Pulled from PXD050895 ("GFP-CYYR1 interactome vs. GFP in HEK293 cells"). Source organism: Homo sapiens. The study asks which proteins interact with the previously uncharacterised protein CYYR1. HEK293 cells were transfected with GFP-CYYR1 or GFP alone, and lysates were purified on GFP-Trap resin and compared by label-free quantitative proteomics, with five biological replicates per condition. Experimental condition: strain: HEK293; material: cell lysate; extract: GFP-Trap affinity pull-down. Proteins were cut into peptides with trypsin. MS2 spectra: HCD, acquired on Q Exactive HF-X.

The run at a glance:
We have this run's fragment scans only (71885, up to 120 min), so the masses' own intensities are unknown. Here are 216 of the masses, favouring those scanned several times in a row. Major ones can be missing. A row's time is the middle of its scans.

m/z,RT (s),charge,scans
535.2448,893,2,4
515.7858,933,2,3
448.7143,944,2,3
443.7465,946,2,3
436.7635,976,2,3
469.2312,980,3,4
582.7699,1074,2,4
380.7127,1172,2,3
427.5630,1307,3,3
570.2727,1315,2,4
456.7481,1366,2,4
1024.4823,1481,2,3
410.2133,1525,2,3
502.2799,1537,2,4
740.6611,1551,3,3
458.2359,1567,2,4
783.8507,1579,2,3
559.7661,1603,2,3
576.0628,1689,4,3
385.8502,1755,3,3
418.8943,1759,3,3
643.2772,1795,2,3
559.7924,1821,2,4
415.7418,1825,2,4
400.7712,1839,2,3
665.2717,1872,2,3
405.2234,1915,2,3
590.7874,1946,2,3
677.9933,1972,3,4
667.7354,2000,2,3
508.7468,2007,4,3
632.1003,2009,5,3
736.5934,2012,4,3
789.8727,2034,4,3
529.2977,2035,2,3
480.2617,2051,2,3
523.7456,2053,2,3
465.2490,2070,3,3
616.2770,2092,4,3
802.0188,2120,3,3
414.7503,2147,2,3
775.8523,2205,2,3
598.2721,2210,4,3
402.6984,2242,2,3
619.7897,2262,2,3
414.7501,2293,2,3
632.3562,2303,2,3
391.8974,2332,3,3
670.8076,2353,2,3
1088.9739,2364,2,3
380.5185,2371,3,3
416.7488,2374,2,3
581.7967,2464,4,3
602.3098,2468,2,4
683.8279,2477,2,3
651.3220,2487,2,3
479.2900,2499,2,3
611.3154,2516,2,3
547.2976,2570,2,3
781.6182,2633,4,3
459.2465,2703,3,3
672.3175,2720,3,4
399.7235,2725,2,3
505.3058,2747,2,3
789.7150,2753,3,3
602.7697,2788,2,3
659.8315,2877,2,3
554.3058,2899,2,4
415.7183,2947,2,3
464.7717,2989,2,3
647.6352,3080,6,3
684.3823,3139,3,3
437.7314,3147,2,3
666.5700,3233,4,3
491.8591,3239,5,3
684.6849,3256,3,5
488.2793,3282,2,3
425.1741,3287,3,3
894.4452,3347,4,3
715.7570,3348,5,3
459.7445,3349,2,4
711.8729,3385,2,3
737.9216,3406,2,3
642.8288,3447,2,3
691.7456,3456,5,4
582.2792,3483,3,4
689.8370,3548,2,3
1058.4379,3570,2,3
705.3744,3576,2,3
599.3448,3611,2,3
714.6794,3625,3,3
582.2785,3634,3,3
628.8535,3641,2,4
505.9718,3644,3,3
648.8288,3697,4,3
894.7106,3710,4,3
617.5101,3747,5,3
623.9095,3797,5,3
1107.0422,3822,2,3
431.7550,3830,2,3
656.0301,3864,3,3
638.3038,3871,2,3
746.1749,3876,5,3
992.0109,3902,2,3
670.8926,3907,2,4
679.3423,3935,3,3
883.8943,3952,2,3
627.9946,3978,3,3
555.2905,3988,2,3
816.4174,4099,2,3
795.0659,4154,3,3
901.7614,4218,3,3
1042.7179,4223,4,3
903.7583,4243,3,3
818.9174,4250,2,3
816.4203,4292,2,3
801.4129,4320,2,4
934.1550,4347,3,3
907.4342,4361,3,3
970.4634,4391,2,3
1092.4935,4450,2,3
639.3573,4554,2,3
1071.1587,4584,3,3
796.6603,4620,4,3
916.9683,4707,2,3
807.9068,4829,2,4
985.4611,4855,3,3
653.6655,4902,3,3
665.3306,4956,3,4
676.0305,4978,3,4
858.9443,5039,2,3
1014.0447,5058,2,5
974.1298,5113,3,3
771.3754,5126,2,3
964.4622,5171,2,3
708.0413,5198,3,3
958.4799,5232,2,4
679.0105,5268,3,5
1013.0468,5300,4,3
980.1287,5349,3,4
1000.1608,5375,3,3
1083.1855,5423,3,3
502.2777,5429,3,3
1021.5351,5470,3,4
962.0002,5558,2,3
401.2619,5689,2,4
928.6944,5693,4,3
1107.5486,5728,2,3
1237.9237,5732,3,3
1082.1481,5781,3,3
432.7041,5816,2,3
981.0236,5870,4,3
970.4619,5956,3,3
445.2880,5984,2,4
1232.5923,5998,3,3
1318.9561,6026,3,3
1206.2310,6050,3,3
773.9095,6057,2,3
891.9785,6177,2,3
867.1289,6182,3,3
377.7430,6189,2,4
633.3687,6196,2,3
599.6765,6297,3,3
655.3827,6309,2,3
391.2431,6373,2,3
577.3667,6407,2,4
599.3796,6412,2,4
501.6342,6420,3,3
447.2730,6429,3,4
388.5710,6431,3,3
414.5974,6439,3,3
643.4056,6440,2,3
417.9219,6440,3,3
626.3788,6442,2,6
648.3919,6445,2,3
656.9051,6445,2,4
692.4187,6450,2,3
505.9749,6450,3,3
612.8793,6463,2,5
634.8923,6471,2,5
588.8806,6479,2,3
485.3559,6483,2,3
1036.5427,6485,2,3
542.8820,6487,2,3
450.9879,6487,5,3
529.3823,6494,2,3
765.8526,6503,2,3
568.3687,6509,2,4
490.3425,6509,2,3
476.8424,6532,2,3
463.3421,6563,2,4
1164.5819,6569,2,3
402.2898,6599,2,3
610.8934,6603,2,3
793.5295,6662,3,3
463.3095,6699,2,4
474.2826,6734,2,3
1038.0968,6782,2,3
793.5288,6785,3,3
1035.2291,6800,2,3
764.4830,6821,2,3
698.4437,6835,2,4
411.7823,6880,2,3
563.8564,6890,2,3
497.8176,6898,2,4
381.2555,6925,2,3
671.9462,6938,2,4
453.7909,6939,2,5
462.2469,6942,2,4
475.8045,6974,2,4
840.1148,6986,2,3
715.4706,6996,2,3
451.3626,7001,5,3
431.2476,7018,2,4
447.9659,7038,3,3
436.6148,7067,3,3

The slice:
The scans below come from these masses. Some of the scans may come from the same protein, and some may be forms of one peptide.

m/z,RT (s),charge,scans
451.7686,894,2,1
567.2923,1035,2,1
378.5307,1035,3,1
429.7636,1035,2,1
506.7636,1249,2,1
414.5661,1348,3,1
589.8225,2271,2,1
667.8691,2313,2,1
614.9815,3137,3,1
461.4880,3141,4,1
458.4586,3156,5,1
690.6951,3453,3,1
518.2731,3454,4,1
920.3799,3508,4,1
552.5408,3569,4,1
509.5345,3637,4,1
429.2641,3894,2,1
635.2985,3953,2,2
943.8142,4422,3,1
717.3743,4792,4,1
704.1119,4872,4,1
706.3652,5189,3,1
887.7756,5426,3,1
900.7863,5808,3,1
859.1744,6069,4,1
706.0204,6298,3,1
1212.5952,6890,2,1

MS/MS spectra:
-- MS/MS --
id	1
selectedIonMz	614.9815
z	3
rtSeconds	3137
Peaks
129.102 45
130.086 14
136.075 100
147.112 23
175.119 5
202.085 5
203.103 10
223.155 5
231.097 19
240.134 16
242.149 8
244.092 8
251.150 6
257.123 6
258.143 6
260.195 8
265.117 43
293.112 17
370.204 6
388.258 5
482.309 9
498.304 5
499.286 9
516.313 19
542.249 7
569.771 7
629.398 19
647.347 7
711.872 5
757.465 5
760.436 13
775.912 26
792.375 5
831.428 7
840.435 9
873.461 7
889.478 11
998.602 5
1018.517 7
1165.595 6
ID: YEKEKFEEMIQQIK
Reliability: 99%
Next best: none found
Peak assignments: y1-H2O (129.102), y1-NH3 (130.086), imm Y (136.075), y1 (147.112), int EK-H2O (240.134), int IQ (242.149), int QQ (257.123), int EK (258.143), y2 (260.195), a2 (265.117), b2 (293.112), y3 (388.258), y4-H2O (498.304), y4-NH3 (499.286), y4 (516.313), b8++ (542.249), y5 (629.398), y10++ (647.347), y11++ (711.872), y6 (760.436), y12++ (775.912), b12++ (792.375), y13-H2O++ (831.428), y13++ (840.435), y7 (889.478), y8 (1018.517), y9 (1165.595)

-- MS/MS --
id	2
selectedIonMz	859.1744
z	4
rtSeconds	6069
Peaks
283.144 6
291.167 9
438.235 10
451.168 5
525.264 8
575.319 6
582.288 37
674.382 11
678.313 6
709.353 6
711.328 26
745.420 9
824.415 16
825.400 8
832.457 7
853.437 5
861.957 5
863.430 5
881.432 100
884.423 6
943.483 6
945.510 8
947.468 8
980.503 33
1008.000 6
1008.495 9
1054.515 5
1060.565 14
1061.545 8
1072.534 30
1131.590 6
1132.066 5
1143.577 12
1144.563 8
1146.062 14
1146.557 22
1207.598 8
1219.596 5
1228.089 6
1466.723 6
ID: ALKDFVASIDATYAKQYEEFYVGLEGSFGSK
Reliability: 99%
Next best: none found
Peak assignments: y3 (291.167), y4 (438.235), y5 (525.264), b5 (575.319), y6 (582.288), b6 (674.382), y7 (711.328), b7 (745.420), y8 (824.415), b8 (832.457), b16-NH3++ (853.437), b16++ (861.957), y9-H2O (863.430), y9 (881.432), b17++ (943.483), y10 (980.503), b18++ (1008.000), b18++ isotope (1008.495), b10 (1060.565), b19++ (1072.534), b11 (1131.590), y11 (1143.577), b20++ (1146.062), b20++ isotope (1146.557), b14 (1466.723)

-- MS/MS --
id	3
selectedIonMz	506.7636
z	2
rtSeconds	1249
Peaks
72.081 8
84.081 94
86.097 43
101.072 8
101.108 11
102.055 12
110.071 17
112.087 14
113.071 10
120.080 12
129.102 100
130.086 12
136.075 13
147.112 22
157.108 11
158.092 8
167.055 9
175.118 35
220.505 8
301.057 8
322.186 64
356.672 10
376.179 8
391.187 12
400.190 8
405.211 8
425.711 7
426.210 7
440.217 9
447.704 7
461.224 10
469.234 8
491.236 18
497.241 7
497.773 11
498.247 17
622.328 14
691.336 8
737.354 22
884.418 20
ID: KFDGKDFR
Reliability: 99%
Next best: none found
Peak assignments: imm K-NH3 (84.081), a1 (101.108), imm R-NH3 (112.087), imm F (120.080), y1-H2O (157.108), y1-NH3 (158.092), y1 (175.118), y2 (322.186), p-NH3++ (498.247), y5 (622.328), b6 (691.336), y6 (737.354), y7 (884.418)

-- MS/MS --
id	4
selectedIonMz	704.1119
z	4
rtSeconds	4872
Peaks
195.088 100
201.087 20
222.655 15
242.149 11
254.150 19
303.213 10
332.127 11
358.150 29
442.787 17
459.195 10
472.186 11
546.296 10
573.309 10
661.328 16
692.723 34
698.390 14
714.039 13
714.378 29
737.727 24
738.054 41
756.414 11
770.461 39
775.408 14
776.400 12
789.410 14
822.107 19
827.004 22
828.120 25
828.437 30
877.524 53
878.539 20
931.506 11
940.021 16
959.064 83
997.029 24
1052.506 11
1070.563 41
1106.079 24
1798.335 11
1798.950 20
ID: [Acetyl]-ASMGTLAFDEYGRPFLIIKDQDRK
Reliability: 90%
Next best: none found
Peak assignments: b2 (201.087), y2 (303.213), b3 (332.127), b5-H2O (472.186), y4 (546.296), y5 (661.328), y17+++ (714.039), y17+++ isotope (714.378), y18+++ (737.727), y18+++ isotope (738.054), y19+++ (775.408), y6 (789.410), y21+++ (828.120), y16++ (997.029), y17++ (1070.563), y18++ (1106.079)

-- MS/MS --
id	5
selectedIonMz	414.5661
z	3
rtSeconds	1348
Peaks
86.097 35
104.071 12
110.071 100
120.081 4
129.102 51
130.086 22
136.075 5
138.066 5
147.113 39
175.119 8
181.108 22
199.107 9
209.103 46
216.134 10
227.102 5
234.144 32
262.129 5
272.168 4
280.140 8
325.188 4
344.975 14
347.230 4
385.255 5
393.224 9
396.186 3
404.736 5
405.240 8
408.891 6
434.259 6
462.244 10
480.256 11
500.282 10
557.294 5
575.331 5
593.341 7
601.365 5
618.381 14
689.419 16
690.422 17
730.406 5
ID: no confident match

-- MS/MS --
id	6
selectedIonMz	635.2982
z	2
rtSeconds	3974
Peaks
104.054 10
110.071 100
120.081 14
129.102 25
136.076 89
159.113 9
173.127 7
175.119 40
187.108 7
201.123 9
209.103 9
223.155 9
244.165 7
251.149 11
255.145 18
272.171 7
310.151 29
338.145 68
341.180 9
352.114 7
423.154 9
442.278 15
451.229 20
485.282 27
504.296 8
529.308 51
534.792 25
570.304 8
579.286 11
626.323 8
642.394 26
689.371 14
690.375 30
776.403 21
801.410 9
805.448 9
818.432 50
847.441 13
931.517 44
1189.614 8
ID: unidentified

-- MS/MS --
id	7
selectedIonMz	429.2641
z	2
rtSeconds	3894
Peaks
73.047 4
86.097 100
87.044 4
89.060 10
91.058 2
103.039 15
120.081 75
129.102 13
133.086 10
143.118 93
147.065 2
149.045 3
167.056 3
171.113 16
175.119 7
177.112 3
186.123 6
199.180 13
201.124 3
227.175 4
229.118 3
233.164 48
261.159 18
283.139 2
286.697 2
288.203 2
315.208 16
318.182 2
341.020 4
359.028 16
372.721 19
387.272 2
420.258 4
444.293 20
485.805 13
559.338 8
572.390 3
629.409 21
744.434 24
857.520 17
ID: IDGKGVLR
Reliability: 99%
Next best: none found
Peak assignments: imm L/I (86.097), y1 (175.119), a2 (201.124), b2 (229.118), y5++ (286.697), y2 (288.203), y6++ (315.208), y7++ (372.721), y3 (387.272), p-H2O++ (420.258), y4 (444.293), y5 (572.390), y6 (629.409), y7 (744.434), p (857.520)

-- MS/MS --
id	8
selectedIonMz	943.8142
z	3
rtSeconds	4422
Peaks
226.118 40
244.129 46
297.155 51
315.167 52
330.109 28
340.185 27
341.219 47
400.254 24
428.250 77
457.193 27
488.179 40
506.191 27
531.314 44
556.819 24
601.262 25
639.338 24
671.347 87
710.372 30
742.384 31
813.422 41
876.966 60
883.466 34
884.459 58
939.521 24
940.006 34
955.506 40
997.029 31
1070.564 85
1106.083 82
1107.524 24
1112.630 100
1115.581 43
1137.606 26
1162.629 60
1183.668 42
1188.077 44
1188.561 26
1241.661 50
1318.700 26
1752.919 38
Against scan 4, this peptide measures about 16.00 Da heavier. Recurring here: scan 4's y16++, y17++ and y18++.
ID: [Acetyl]-ASM[Oxidation]GTLAFDEYGRPFLIIKDQDRK
Reliability: 90%
Next best: none found
Peak assignments: b3-H2O (330.109), b5-H2O (488.179), b5 (506.191), b6-H2O (601.262), y15++ (939.521), y16++ (997.029), y17++ (1070.564), y18++ (1106.083), y19++ (1162.629), y21++ (1241.661)

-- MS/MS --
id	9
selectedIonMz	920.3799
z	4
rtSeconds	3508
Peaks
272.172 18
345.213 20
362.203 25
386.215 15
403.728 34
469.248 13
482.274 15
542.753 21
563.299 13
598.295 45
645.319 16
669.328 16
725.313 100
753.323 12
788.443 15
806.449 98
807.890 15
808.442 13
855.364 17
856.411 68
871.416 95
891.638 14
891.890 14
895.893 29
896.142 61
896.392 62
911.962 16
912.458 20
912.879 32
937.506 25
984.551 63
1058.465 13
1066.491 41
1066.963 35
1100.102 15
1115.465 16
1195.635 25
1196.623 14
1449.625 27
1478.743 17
ID: TRQPDAKDGDSYDPYDFSDT[Phospho]EEEMPQVHTPK
Reliability: 60%
Next best: TRQPDAKDGDSYDPYDFS[Phospho]DTEEEMPQVHTPK - 25%; none of these - 15%
Peak assignments (top candidate): y3 (345.213), b3 (386.215), y7++ (403.728), y8++ (469.248), y4 (482.274), b10++ (542.753), b5 (598.295), b6 (669.328), b13++ (725.313), y12++ (753.323), y7-H2O (788.443), y7 (806.449), b15++ (855.364), p-H3PO4++++ (895.893), p-H3PO4++++ isotope (896.142), p-H3PO4++++ 2nd isotope (896.392), b8 (912.458), b16++ (912.879), y8 (937.506), b10-H2O (1066.491), y18++ (1115.465), b13 (1449.625)

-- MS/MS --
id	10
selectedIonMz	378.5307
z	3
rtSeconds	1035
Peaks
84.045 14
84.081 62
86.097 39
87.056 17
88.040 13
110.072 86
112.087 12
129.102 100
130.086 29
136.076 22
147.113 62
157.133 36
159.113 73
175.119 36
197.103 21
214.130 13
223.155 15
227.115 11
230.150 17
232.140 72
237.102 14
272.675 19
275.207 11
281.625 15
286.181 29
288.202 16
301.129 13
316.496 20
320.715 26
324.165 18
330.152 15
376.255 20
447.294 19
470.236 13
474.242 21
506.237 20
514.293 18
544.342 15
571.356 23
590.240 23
ID: SVHYCPATKK
Reliability: 99%
Next best: none found
Peak assignments: imm K-NH3 (84.081), imm H (110.072), y1-H2O (129.102), y1-NH3 (130.086), imm Y (136.076), y1 (147.113), a2 (159.113), y5++ (272.675), y2 (275.207), y8+++ (316.496), b3 (324.165), y3 (376.255), y4 (447.294), y8++ (474.242), y5 (544.342), b5 (590.240)

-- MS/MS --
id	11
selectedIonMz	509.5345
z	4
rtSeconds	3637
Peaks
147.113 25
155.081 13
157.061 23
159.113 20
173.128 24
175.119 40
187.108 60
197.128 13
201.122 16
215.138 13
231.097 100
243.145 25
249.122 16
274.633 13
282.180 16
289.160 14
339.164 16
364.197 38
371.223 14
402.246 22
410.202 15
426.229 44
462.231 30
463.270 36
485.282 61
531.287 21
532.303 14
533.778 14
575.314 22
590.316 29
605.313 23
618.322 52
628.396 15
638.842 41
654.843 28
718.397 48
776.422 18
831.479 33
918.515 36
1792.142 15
ID: [Acetyl]-ALHVPKAPGFAQMLKEGAK
Reliability: 90%
Next best: none found
Peak assignments: y1 (147.113), y2-NH3 (201.122), b3 (364.197), b7-H2O++ (371.223), y12+++ (426.229), b4 (463.270), y5 (532.303), y11++ (590.316), y12++ (638.842), y7 (776.422)

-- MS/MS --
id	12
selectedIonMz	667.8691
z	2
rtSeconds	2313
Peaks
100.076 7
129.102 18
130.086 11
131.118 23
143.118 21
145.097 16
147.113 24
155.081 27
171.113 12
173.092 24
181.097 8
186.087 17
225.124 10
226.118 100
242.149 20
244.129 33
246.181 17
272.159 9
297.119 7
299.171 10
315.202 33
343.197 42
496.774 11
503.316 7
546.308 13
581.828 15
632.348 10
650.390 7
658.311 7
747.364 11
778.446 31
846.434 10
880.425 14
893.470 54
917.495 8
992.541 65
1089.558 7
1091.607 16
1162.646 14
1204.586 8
ID: ATAVVDGAFKEVK
Reliability: 99%
Next best: none found
Peak assignments: y1-H2O (129.102), y1-NH3 (130.086), int AV-CO (143.118), a2 (145.097), y1 (147.113), b2-H2O (155.081), int AV (171.113), b2 (173.092), b3-H2O (226.118), b3 (244.129), y2 (246.181), int TAV (272.159), a4 (315.202), b4 (343.197), y9++ (496.774), y4 (503.316), y10++ (546.308), y11++ (581.828), y12++ (632.348), y5 (650.390), y7 (778.446), y8 (893.470), y9 (992.541), b11 (1089.558), y10 (1091.607), y11 (1162.646)

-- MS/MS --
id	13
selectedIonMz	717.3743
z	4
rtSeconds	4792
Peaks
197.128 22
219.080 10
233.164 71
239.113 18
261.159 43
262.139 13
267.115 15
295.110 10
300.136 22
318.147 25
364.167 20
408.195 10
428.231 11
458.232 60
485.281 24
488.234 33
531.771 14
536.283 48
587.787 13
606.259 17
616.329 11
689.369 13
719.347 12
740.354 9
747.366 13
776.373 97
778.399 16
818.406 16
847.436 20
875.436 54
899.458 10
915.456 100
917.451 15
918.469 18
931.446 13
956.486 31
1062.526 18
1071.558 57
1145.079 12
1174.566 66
ID: VAM[Oxidation]FLTDSNNIKEVLLFPAMKPEDK
Reliability: 90%
Next best: none found
Peak assignments: int AM[Oxidation] (219.080), y2 (262.139), int M[Oxidation]F-CO (267.115), int M[Oxidation]F (295.110), b3-H2O (300.136), b3 (318.147), int M[Oxidation]FL (408.195), int PAMK (428.231), y8++ (458.232), y4 (488.234), y9++ (531.771), y5 (616.329), b13++ (740.354), y6 (747.366), y7 (818.406), y23+++ (899.458), y8 (915.456), b9-CH4SO (931.446), y9 (1062.526), y20++ (1145.079)
Probable second peptide in the scan: FICPVVGLEMNGR/2 at m/z 717.87, with b2 (261.159), b3 (364.167), y6 (719.347), y7 (776.373), y8 (875.436), y10 (1071.558), y11 (1174.566)

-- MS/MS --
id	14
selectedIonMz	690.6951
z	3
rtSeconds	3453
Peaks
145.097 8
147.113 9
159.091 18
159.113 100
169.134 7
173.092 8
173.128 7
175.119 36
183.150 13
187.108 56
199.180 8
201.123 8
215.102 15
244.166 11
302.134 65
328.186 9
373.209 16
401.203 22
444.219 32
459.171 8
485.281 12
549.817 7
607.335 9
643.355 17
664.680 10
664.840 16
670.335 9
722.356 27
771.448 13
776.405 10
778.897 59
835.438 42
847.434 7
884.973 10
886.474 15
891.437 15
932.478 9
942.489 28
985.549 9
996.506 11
ID: SVDVILDDDLVDKAKPGDR
Reliability: 99%
Next best: none found
Peak assignments: a2 (159.113), y1 (175.119), b2 (187.108), int VD (215.102), b3 (302.134), int DVI (328.186), a4 (373.209), b4 (401.203), y4 (444.219), int LDDD (459.171), y10++ (549.817), y11++ (607.335), y6 (643.355), y12++ (664.840), y13++ (722.356), y7 (771.448), y14++ (778.897), y15++ (835.438), y16++ (884.973), y8 (886.474), y17++ (942.489), y9 (985.549)

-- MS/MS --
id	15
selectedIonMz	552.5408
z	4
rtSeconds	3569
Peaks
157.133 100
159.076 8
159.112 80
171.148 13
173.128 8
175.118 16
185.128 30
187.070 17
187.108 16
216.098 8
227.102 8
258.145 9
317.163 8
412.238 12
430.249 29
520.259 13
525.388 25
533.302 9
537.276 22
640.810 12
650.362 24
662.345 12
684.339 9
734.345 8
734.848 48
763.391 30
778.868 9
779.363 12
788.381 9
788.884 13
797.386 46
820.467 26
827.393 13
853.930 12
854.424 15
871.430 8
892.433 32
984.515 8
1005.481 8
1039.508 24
ID: ALGMKLPETNLFETEETRK
Reliability: 99%
Next best: none found
Peak assignments: a2 (157.133), b2 (185.128), int TN (216.098), int PE (227.102), int GMK (317.163), int LGMK (430.249), y8++ (520.259), y4 (533.302), y5 (662.345), y11++ (684.339), y6 (763.391), y13-H2O++ (788.381), y13-H2O++ isotope (788.884), y13++ (797.386), y14++ (853.930), y7 (892.433), y8 (1039.508)

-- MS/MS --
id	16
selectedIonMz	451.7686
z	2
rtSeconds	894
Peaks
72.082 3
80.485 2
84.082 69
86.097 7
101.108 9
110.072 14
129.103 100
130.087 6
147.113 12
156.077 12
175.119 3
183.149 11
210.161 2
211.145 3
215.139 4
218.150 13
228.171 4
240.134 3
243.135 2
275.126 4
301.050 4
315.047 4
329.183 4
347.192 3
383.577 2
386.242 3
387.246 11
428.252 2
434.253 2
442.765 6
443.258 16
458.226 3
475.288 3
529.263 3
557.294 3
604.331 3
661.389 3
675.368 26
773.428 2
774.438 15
ID: KVAEKEAK
Reliability: 99%
Next best: none found
Peak assignments: imm V (72.082), imm K-NH3 (84.082), a1 (101.108), y1-H2O (129.103), y1-NH3 (130.087), y1 (147.113), b2-H2O (210.161), b2-NH3 (211.145), y2 (218.150), b2 (228.171), y3-H2O (329.183), y3 (347.192), b4 (428.252), p-H2O++ (442.765), p-NH3++ (443.258), int AEKE (458.226), y4 (475.288), y5 (604.331), y6 (675.368), y7 (774.438)

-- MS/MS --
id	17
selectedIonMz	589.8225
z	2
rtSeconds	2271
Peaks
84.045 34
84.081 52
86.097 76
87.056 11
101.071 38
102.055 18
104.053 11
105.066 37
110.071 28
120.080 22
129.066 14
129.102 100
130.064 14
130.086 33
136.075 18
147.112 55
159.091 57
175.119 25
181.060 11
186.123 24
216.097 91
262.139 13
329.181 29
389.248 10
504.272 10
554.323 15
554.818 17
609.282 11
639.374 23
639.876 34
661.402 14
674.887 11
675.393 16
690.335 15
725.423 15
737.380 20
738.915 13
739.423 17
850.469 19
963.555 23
ID: SQLLKEAFDK
Reliability: 99%
Next best: none found
Peak assignments: imm E-H2O (84.045), imm K-NH3 (84.081), imm L/I (86.097), imm Q (101.071), imm E (102.055), imm F (120.080), y1-H2O (129.102), y1-NH3 (130.086), y1 (147.112), b2 (216.097), y2 (262.139), b3 (329.181), y5 (609.282), y6 (737.380), y7 (850.469), y8 (963.555)

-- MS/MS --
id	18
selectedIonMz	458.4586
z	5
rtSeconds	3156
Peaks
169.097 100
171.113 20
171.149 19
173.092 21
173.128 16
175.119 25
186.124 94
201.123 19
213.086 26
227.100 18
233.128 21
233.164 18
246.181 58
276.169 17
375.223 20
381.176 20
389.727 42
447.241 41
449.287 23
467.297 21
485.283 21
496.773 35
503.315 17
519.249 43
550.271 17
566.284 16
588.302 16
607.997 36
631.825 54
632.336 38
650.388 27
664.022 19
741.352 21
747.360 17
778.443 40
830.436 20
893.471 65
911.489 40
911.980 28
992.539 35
Compared with scan 12, this peptide measures about 953.53 Da heavier. Recurring here: scan 12's y2, y4, y5, y7, y8, y9 and y9++.
ID: IGKPAPDFKATAVVDGAFKEVK
Reliability: 90%
Next best: none found
Peak assignments: int PA (169.097), b2 (171.113), int AT (173.092), int GK (186.124), int PD (213.086), y2 (246.181), int FK (276.169), y3 (375.223), int PAPD (381.176), y7++ (389.727), y8++ (447.241), b5-H2O (449.287), b5 (467.297), y9++ (496.773), y4 (503.315), y17+++ (607.997), y5 (650.388), y19+++ (664.022), y7 (778.443), y8 (893.471), y17++ (911.489), y9 (992.539)

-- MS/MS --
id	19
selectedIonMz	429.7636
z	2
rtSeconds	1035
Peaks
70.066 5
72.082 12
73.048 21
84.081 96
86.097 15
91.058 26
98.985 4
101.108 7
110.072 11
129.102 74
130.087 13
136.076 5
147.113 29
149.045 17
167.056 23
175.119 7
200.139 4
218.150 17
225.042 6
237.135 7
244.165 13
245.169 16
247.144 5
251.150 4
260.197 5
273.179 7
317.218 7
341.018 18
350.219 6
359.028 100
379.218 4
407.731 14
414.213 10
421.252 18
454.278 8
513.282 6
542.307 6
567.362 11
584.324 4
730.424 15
ID: KYIHVAK
Reliability: 99%
Next best: none found
Peak assignments: imm V (72.082), imm K-NH3 (84.081), imm L/I (86.097), a1 (101.108), imm H (110.072), y1-H2O (129.102), y1-NH3 (130.087), imm Y (136.076), y1 (147.113), y2-H2O (200.139), y2 (218.150), y3 (317.218), int IHV (350.219), int YIH (414.213), p-NH3++ (421.252), y4 (454.278), int YIHV (513.282), b4 (542.307), y5 (567.362), y6 (730.424)

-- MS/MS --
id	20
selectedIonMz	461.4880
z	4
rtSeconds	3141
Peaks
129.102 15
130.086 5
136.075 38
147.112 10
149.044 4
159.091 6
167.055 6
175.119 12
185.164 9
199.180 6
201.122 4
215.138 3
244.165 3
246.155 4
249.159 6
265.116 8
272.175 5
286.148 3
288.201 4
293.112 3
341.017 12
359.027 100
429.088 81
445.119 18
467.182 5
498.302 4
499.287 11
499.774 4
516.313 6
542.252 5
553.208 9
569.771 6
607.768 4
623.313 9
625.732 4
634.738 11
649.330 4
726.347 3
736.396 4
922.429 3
Same neutral mass as scan 1, at another charge and at about the same time. Shared peaks include that scan's b2, b8++, y1 and y4.
ID: YEKEKFEEMIQQIK
Reliability: 90%
Next best: none found
Peak assignments: y1-H2O (129.102), y1-NH3 (130.086), imm Y (136.075), y1 (147.112), a2 (265.116), b2 (293.112), y4-H2O (498.302), y4-NH3 (499.287), y4 (516.313), b8++ (542.252), b9++ (607.768)

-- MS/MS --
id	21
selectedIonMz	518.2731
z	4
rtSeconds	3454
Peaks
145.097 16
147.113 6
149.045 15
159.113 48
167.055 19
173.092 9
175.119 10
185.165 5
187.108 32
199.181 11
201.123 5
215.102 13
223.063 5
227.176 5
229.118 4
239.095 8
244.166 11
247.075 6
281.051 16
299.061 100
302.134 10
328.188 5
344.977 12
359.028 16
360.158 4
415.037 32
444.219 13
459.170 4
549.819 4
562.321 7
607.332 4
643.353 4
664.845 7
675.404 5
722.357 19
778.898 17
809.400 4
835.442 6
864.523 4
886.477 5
The same neutral mass as scan 14, in a different charge state and at about the same time. Shared peaks include that scan's y6, y8, y10++, y11++, y12++, y13++, y14++ and y15++.
ID: SVDVILDDDLVDKAKPGDR
Reliability: 99%
Next best: none found
Peak assignments: a2 (159.113), y1 (175.119), b2 (187.108), b3 (302.134), int DVI (328.188), y4 (444.219), int LDDD (459.170), y10++ (549.819), y11++ (607.332), y6 (643.353), y12++ (664.845), y13++ (722.357), y14++ (778.898), y15++ (835.442), y8 (886.477)

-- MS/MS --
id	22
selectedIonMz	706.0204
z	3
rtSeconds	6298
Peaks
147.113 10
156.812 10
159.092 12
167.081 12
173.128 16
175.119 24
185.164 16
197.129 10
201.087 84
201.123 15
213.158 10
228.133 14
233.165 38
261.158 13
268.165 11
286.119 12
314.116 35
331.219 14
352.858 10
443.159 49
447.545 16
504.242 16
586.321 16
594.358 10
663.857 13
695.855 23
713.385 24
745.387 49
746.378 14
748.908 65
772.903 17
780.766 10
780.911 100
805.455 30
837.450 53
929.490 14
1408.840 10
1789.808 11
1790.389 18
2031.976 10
ID: [Gln->pyro-Glu]-QMAEIAVNAVLTVADM[Oxidation]ERR
Reliability: 90%
Next best: none found
Peak assignments: y1 (175.119), a3 (286.119), b3 (314.116), y2 (331.219), b4 (443.159), y12-CH4SO++ (663.857), y12++ (695.855), y13++ (745.387), y14-CH4SO++ (748.908), y14++ (780.911), y15-CH4SO++ (805.455), y15++ (837.450)

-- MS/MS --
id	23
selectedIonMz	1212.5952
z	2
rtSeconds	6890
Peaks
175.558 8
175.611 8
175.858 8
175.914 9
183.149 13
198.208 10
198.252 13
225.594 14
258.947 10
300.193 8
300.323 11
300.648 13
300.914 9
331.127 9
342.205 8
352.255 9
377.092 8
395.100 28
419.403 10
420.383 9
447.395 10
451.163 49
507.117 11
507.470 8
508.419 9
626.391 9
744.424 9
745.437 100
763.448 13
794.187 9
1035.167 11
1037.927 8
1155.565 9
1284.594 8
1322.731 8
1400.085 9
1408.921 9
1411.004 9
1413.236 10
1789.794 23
ID: none found

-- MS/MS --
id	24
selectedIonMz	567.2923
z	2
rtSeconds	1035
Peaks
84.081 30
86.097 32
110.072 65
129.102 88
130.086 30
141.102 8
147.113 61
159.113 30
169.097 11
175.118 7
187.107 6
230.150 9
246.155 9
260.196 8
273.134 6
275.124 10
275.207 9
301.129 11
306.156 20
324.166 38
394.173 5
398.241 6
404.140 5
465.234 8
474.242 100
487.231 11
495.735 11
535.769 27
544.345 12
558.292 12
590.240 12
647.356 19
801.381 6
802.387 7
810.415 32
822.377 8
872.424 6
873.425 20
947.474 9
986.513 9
Same neutral mass as scan 10, at another charge and at about the same time. The peaks in common include that scan's b3, b5, y1, y2, y5 and y8++.
ID: SVHYCPATKK
Reliability: 99%
Next best: none found
Peak assignments: imm K-NH3 (84.081), imm H (110.072), y1-H2O (129.102), y1-NH3 (130.086), y1 (147.113), a2 (159.113), b2-H2O (169.097), b2 (187.107), int TK (230.150), int HY-CO (273.134), y2 (275.207), int HY (301.129), b3-H2O (306.156), b3 (324.166), int PATK (398.241), int HYC (404.140), y8-H2O++ (465.234), y8++ (474.242), b4 (487.231), y5 (544.345), p-H2O++ (558.292), b5 (590.240), y6 (647.356), y7 (810.415), y8 (947.474)

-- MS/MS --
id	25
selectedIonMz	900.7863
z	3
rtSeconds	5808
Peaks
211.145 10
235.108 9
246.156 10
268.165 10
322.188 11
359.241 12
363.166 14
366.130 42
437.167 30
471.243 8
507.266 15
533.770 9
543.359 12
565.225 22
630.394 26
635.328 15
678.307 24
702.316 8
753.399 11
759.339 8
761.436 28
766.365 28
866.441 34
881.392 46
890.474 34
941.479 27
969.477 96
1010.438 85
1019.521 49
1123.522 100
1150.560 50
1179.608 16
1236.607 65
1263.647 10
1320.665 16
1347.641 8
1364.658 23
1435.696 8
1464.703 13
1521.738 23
ID: TDTGRGNGPLPLGGSGLMEEMSALLAR
Reliability: 99%
Next best: none found
Peak assignments: int PL (211.145), y2 (246.156), int GPL (268.165), y3 (359.241), b11++ (533.770), y5 (543.359), y6 (630.394), b7 (702.316), b8 (759.339), y7 (761.436), y17++ (866.441), y8 (890.474), a10 (941.479), b10 (969.477), y9 (1019.521), y10 (1150.560), b12 (1179.608), y11 (1263.647), y12 (1320.665), y15 (1521.738)
Probable second peptide in the scan: SDYAQLLEDMQNAFR/2 at m/z 900.91, with y2 (322.188), b3 (366.130), b4 (437.167), y4 (507.266), b5 (565.225), y5 (635.328), b6 (678.307), y6 (766.365), y7 (881.392), y8 (1010.438), y9 (1123.522), y10 (1236.607), y11 (1364.658), y12 (1435.696)

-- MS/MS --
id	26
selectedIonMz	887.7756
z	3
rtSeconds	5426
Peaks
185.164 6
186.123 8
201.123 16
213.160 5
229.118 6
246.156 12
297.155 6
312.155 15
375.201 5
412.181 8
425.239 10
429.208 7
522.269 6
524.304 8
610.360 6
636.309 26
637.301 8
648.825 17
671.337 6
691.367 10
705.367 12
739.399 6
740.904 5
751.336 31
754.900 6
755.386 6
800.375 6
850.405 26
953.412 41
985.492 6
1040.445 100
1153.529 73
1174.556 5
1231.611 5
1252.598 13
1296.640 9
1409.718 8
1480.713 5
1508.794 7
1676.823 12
ID: ISNGGLEEGKPVDLVLSCVDNFEAR
Reliability: 99%
Next best: none found
Peak assignments: int LV-CO (185.164), int GK (186.123), b2 (201.123), int LV (213.160), int DL (229.118), y2 (246.156), b3-H2O (297.155), int PVD (312.155), y3 (375.201), b5-NH3 (412.181), int PVDL (425.239), b5 (429.208), y4 (522.269), int PVDLV (524.304), y5 (636.309), b13++ (648.825), b7 (671.337), b14++ (705.367), y6 (751.336), b15++ (754.900), b8 (800.375), y7 (850.405), y8 (953.412), b10 (985.492), y9 (1040.445), y10 (1153.529), y11 (1252.598), b13 (1296.640), b14 (1409.718), y13 (1480.713), b15 (1508.794), y15 (1676.823)

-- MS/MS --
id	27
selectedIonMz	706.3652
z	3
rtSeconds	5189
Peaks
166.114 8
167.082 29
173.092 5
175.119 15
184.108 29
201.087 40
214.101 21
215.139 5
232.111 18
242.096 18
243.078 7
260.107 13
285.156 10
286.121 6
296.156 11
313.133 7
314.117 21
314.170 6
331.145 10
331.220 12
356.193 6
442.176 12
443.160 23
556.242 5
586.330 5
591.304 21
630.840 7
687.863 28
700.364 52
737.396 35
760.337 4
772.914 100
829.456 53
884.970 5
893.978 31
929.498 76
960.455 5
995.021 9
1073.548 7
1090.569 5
ID: QMAEIAVNAVLTVADMERR
Reliability: 99%
Next best: none found
Peak assignments: y2++ (166.114), int AE-CO (173.092), y1 (175.119), int AE (201.087), int LT (215.139), a2 (232.111), b2-H2O (242.096), b2-NH3 (243.078), b2 (260.107), int AVN (285.156), y4++ (296.156), b3-H2O (313.133), b3-NH3 (314.117), int AEI (314.170), b3 (331.145), y2 (331.220), int AVNA (356.193), b4-H2O (442.176), b4-NH3 (443.160), b5-NH3 (556.242), y4 (591.304), y11++ (630.840), y12++ (687.863), p-H2O+++ (700.364), y13++ (737.396), y6-NH3 (760.337), y14++ (772.914), y15++ (829.456), y16-H2O++ (884.970), y16++ (893.978), y17++ (929.498), y8-NH3 (960.455), y18++ (995.021), y9-NH3 (1073.548), y9 (1090.569)

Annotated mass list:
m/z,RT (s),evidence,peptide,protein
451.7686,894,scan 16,KVAEKEAK,KARS1
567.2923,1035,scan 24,SVHYCPATKK,MCM3
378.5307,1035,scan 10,SVHYCPATKK,MCM3
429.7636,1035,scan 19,KYIHVAK,MCM3
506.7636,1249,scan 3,KFDGKDFR,MTREX
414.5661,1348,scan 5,not assigned,-
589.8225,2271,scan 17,SQLLKEAFDK,ACTMAP
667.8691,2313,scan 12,ATAVVDGAFKEVK,PRDX2
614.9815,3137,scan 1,YEKEKFEEMIQQIK,CCT5
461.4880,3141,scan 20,YEKEKFEEMIQQIK,CCT5
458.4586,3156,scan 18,IGKPAPDFKATAVVDGAFKEVK,PRDX2
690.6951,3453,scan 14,SVDVILDDDLVDKAKPGDR,MCM3
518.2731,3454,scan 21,SVDVILDDDLVDKAKPGDR,MCM3
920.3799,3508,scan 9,TRQPDAKDGDSYDPYDFSDT[Phospho]EEEMPQVHTPK (site uncertain),MCM3
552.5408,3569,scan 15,ALGMKLPETNLFETEETRK,KARS1
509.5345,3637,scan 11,[Acetyl]-ALHVPKAPGFAQMLKEGAK,CCT8
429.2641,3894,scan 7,IDGKGVLR,PRDX2
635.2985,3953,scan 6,not assigned,-
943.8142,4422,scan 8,[Acetyl]-ASM[Oxidation]GTLAFDEYGRPFLIIKDQDRK,CCT5
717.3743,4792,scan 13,VAM[Oxidation]FLTDSNNIKEVLLFPAMKPEDK,KARS1
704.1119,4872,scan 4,[Acetyl]-ASMGTLAFDEYGRPFLIIKDQDRK,CCT5
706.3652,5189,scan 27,QMAEIAVNAVLTVADMERR,CCT5
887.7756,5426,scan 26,ISNGGLEEGKPVDLVLSCVDNFEAR,UBA5
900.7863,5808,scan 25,TDTGRGNGPLPLGGSGLMEEMSALLAR,ENAH
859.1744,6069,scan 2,ALKDFVASIDATYAKQYEEFYVGLEGSFGSK,MCM3
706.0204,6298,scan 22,[Gln->pyro-Glu]-QMAEIAVNAVLTVADM[Oxidation]ERR,CCT5
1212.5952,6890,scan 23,not assigned,-

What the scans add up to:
- Scans 1, 4, 8, 20, 22 and 27: 3 peptides of T-complex protein 1 subunit epsilon (CCT5, P48643). These scans cover residues 2-25, 184-202 and 280-293 of its 541 residues.
- Scans 2, 9, 10, 14, 19, 21 and 24: 5 peptides of DNA replication licensing factor MCM3 (MCM3, P25205). These scans cover residues 79-109, 144-153, 216-234, 570-576 and 694-724 of its 808 residues.
- Scans 7, 12 and 18: 3 peptides of Peroxiredoxin-2 (PRDX2, P32119). These scans cover residues 8-29 and 132-139 of its 198 residues.
- Scans 13, 15 and 16: 3 peptides of Lysine--tRNA ligase (KARS1, Q15046). These scans cover residues 32-39, 403-421 and 554-578 of its 597 residues.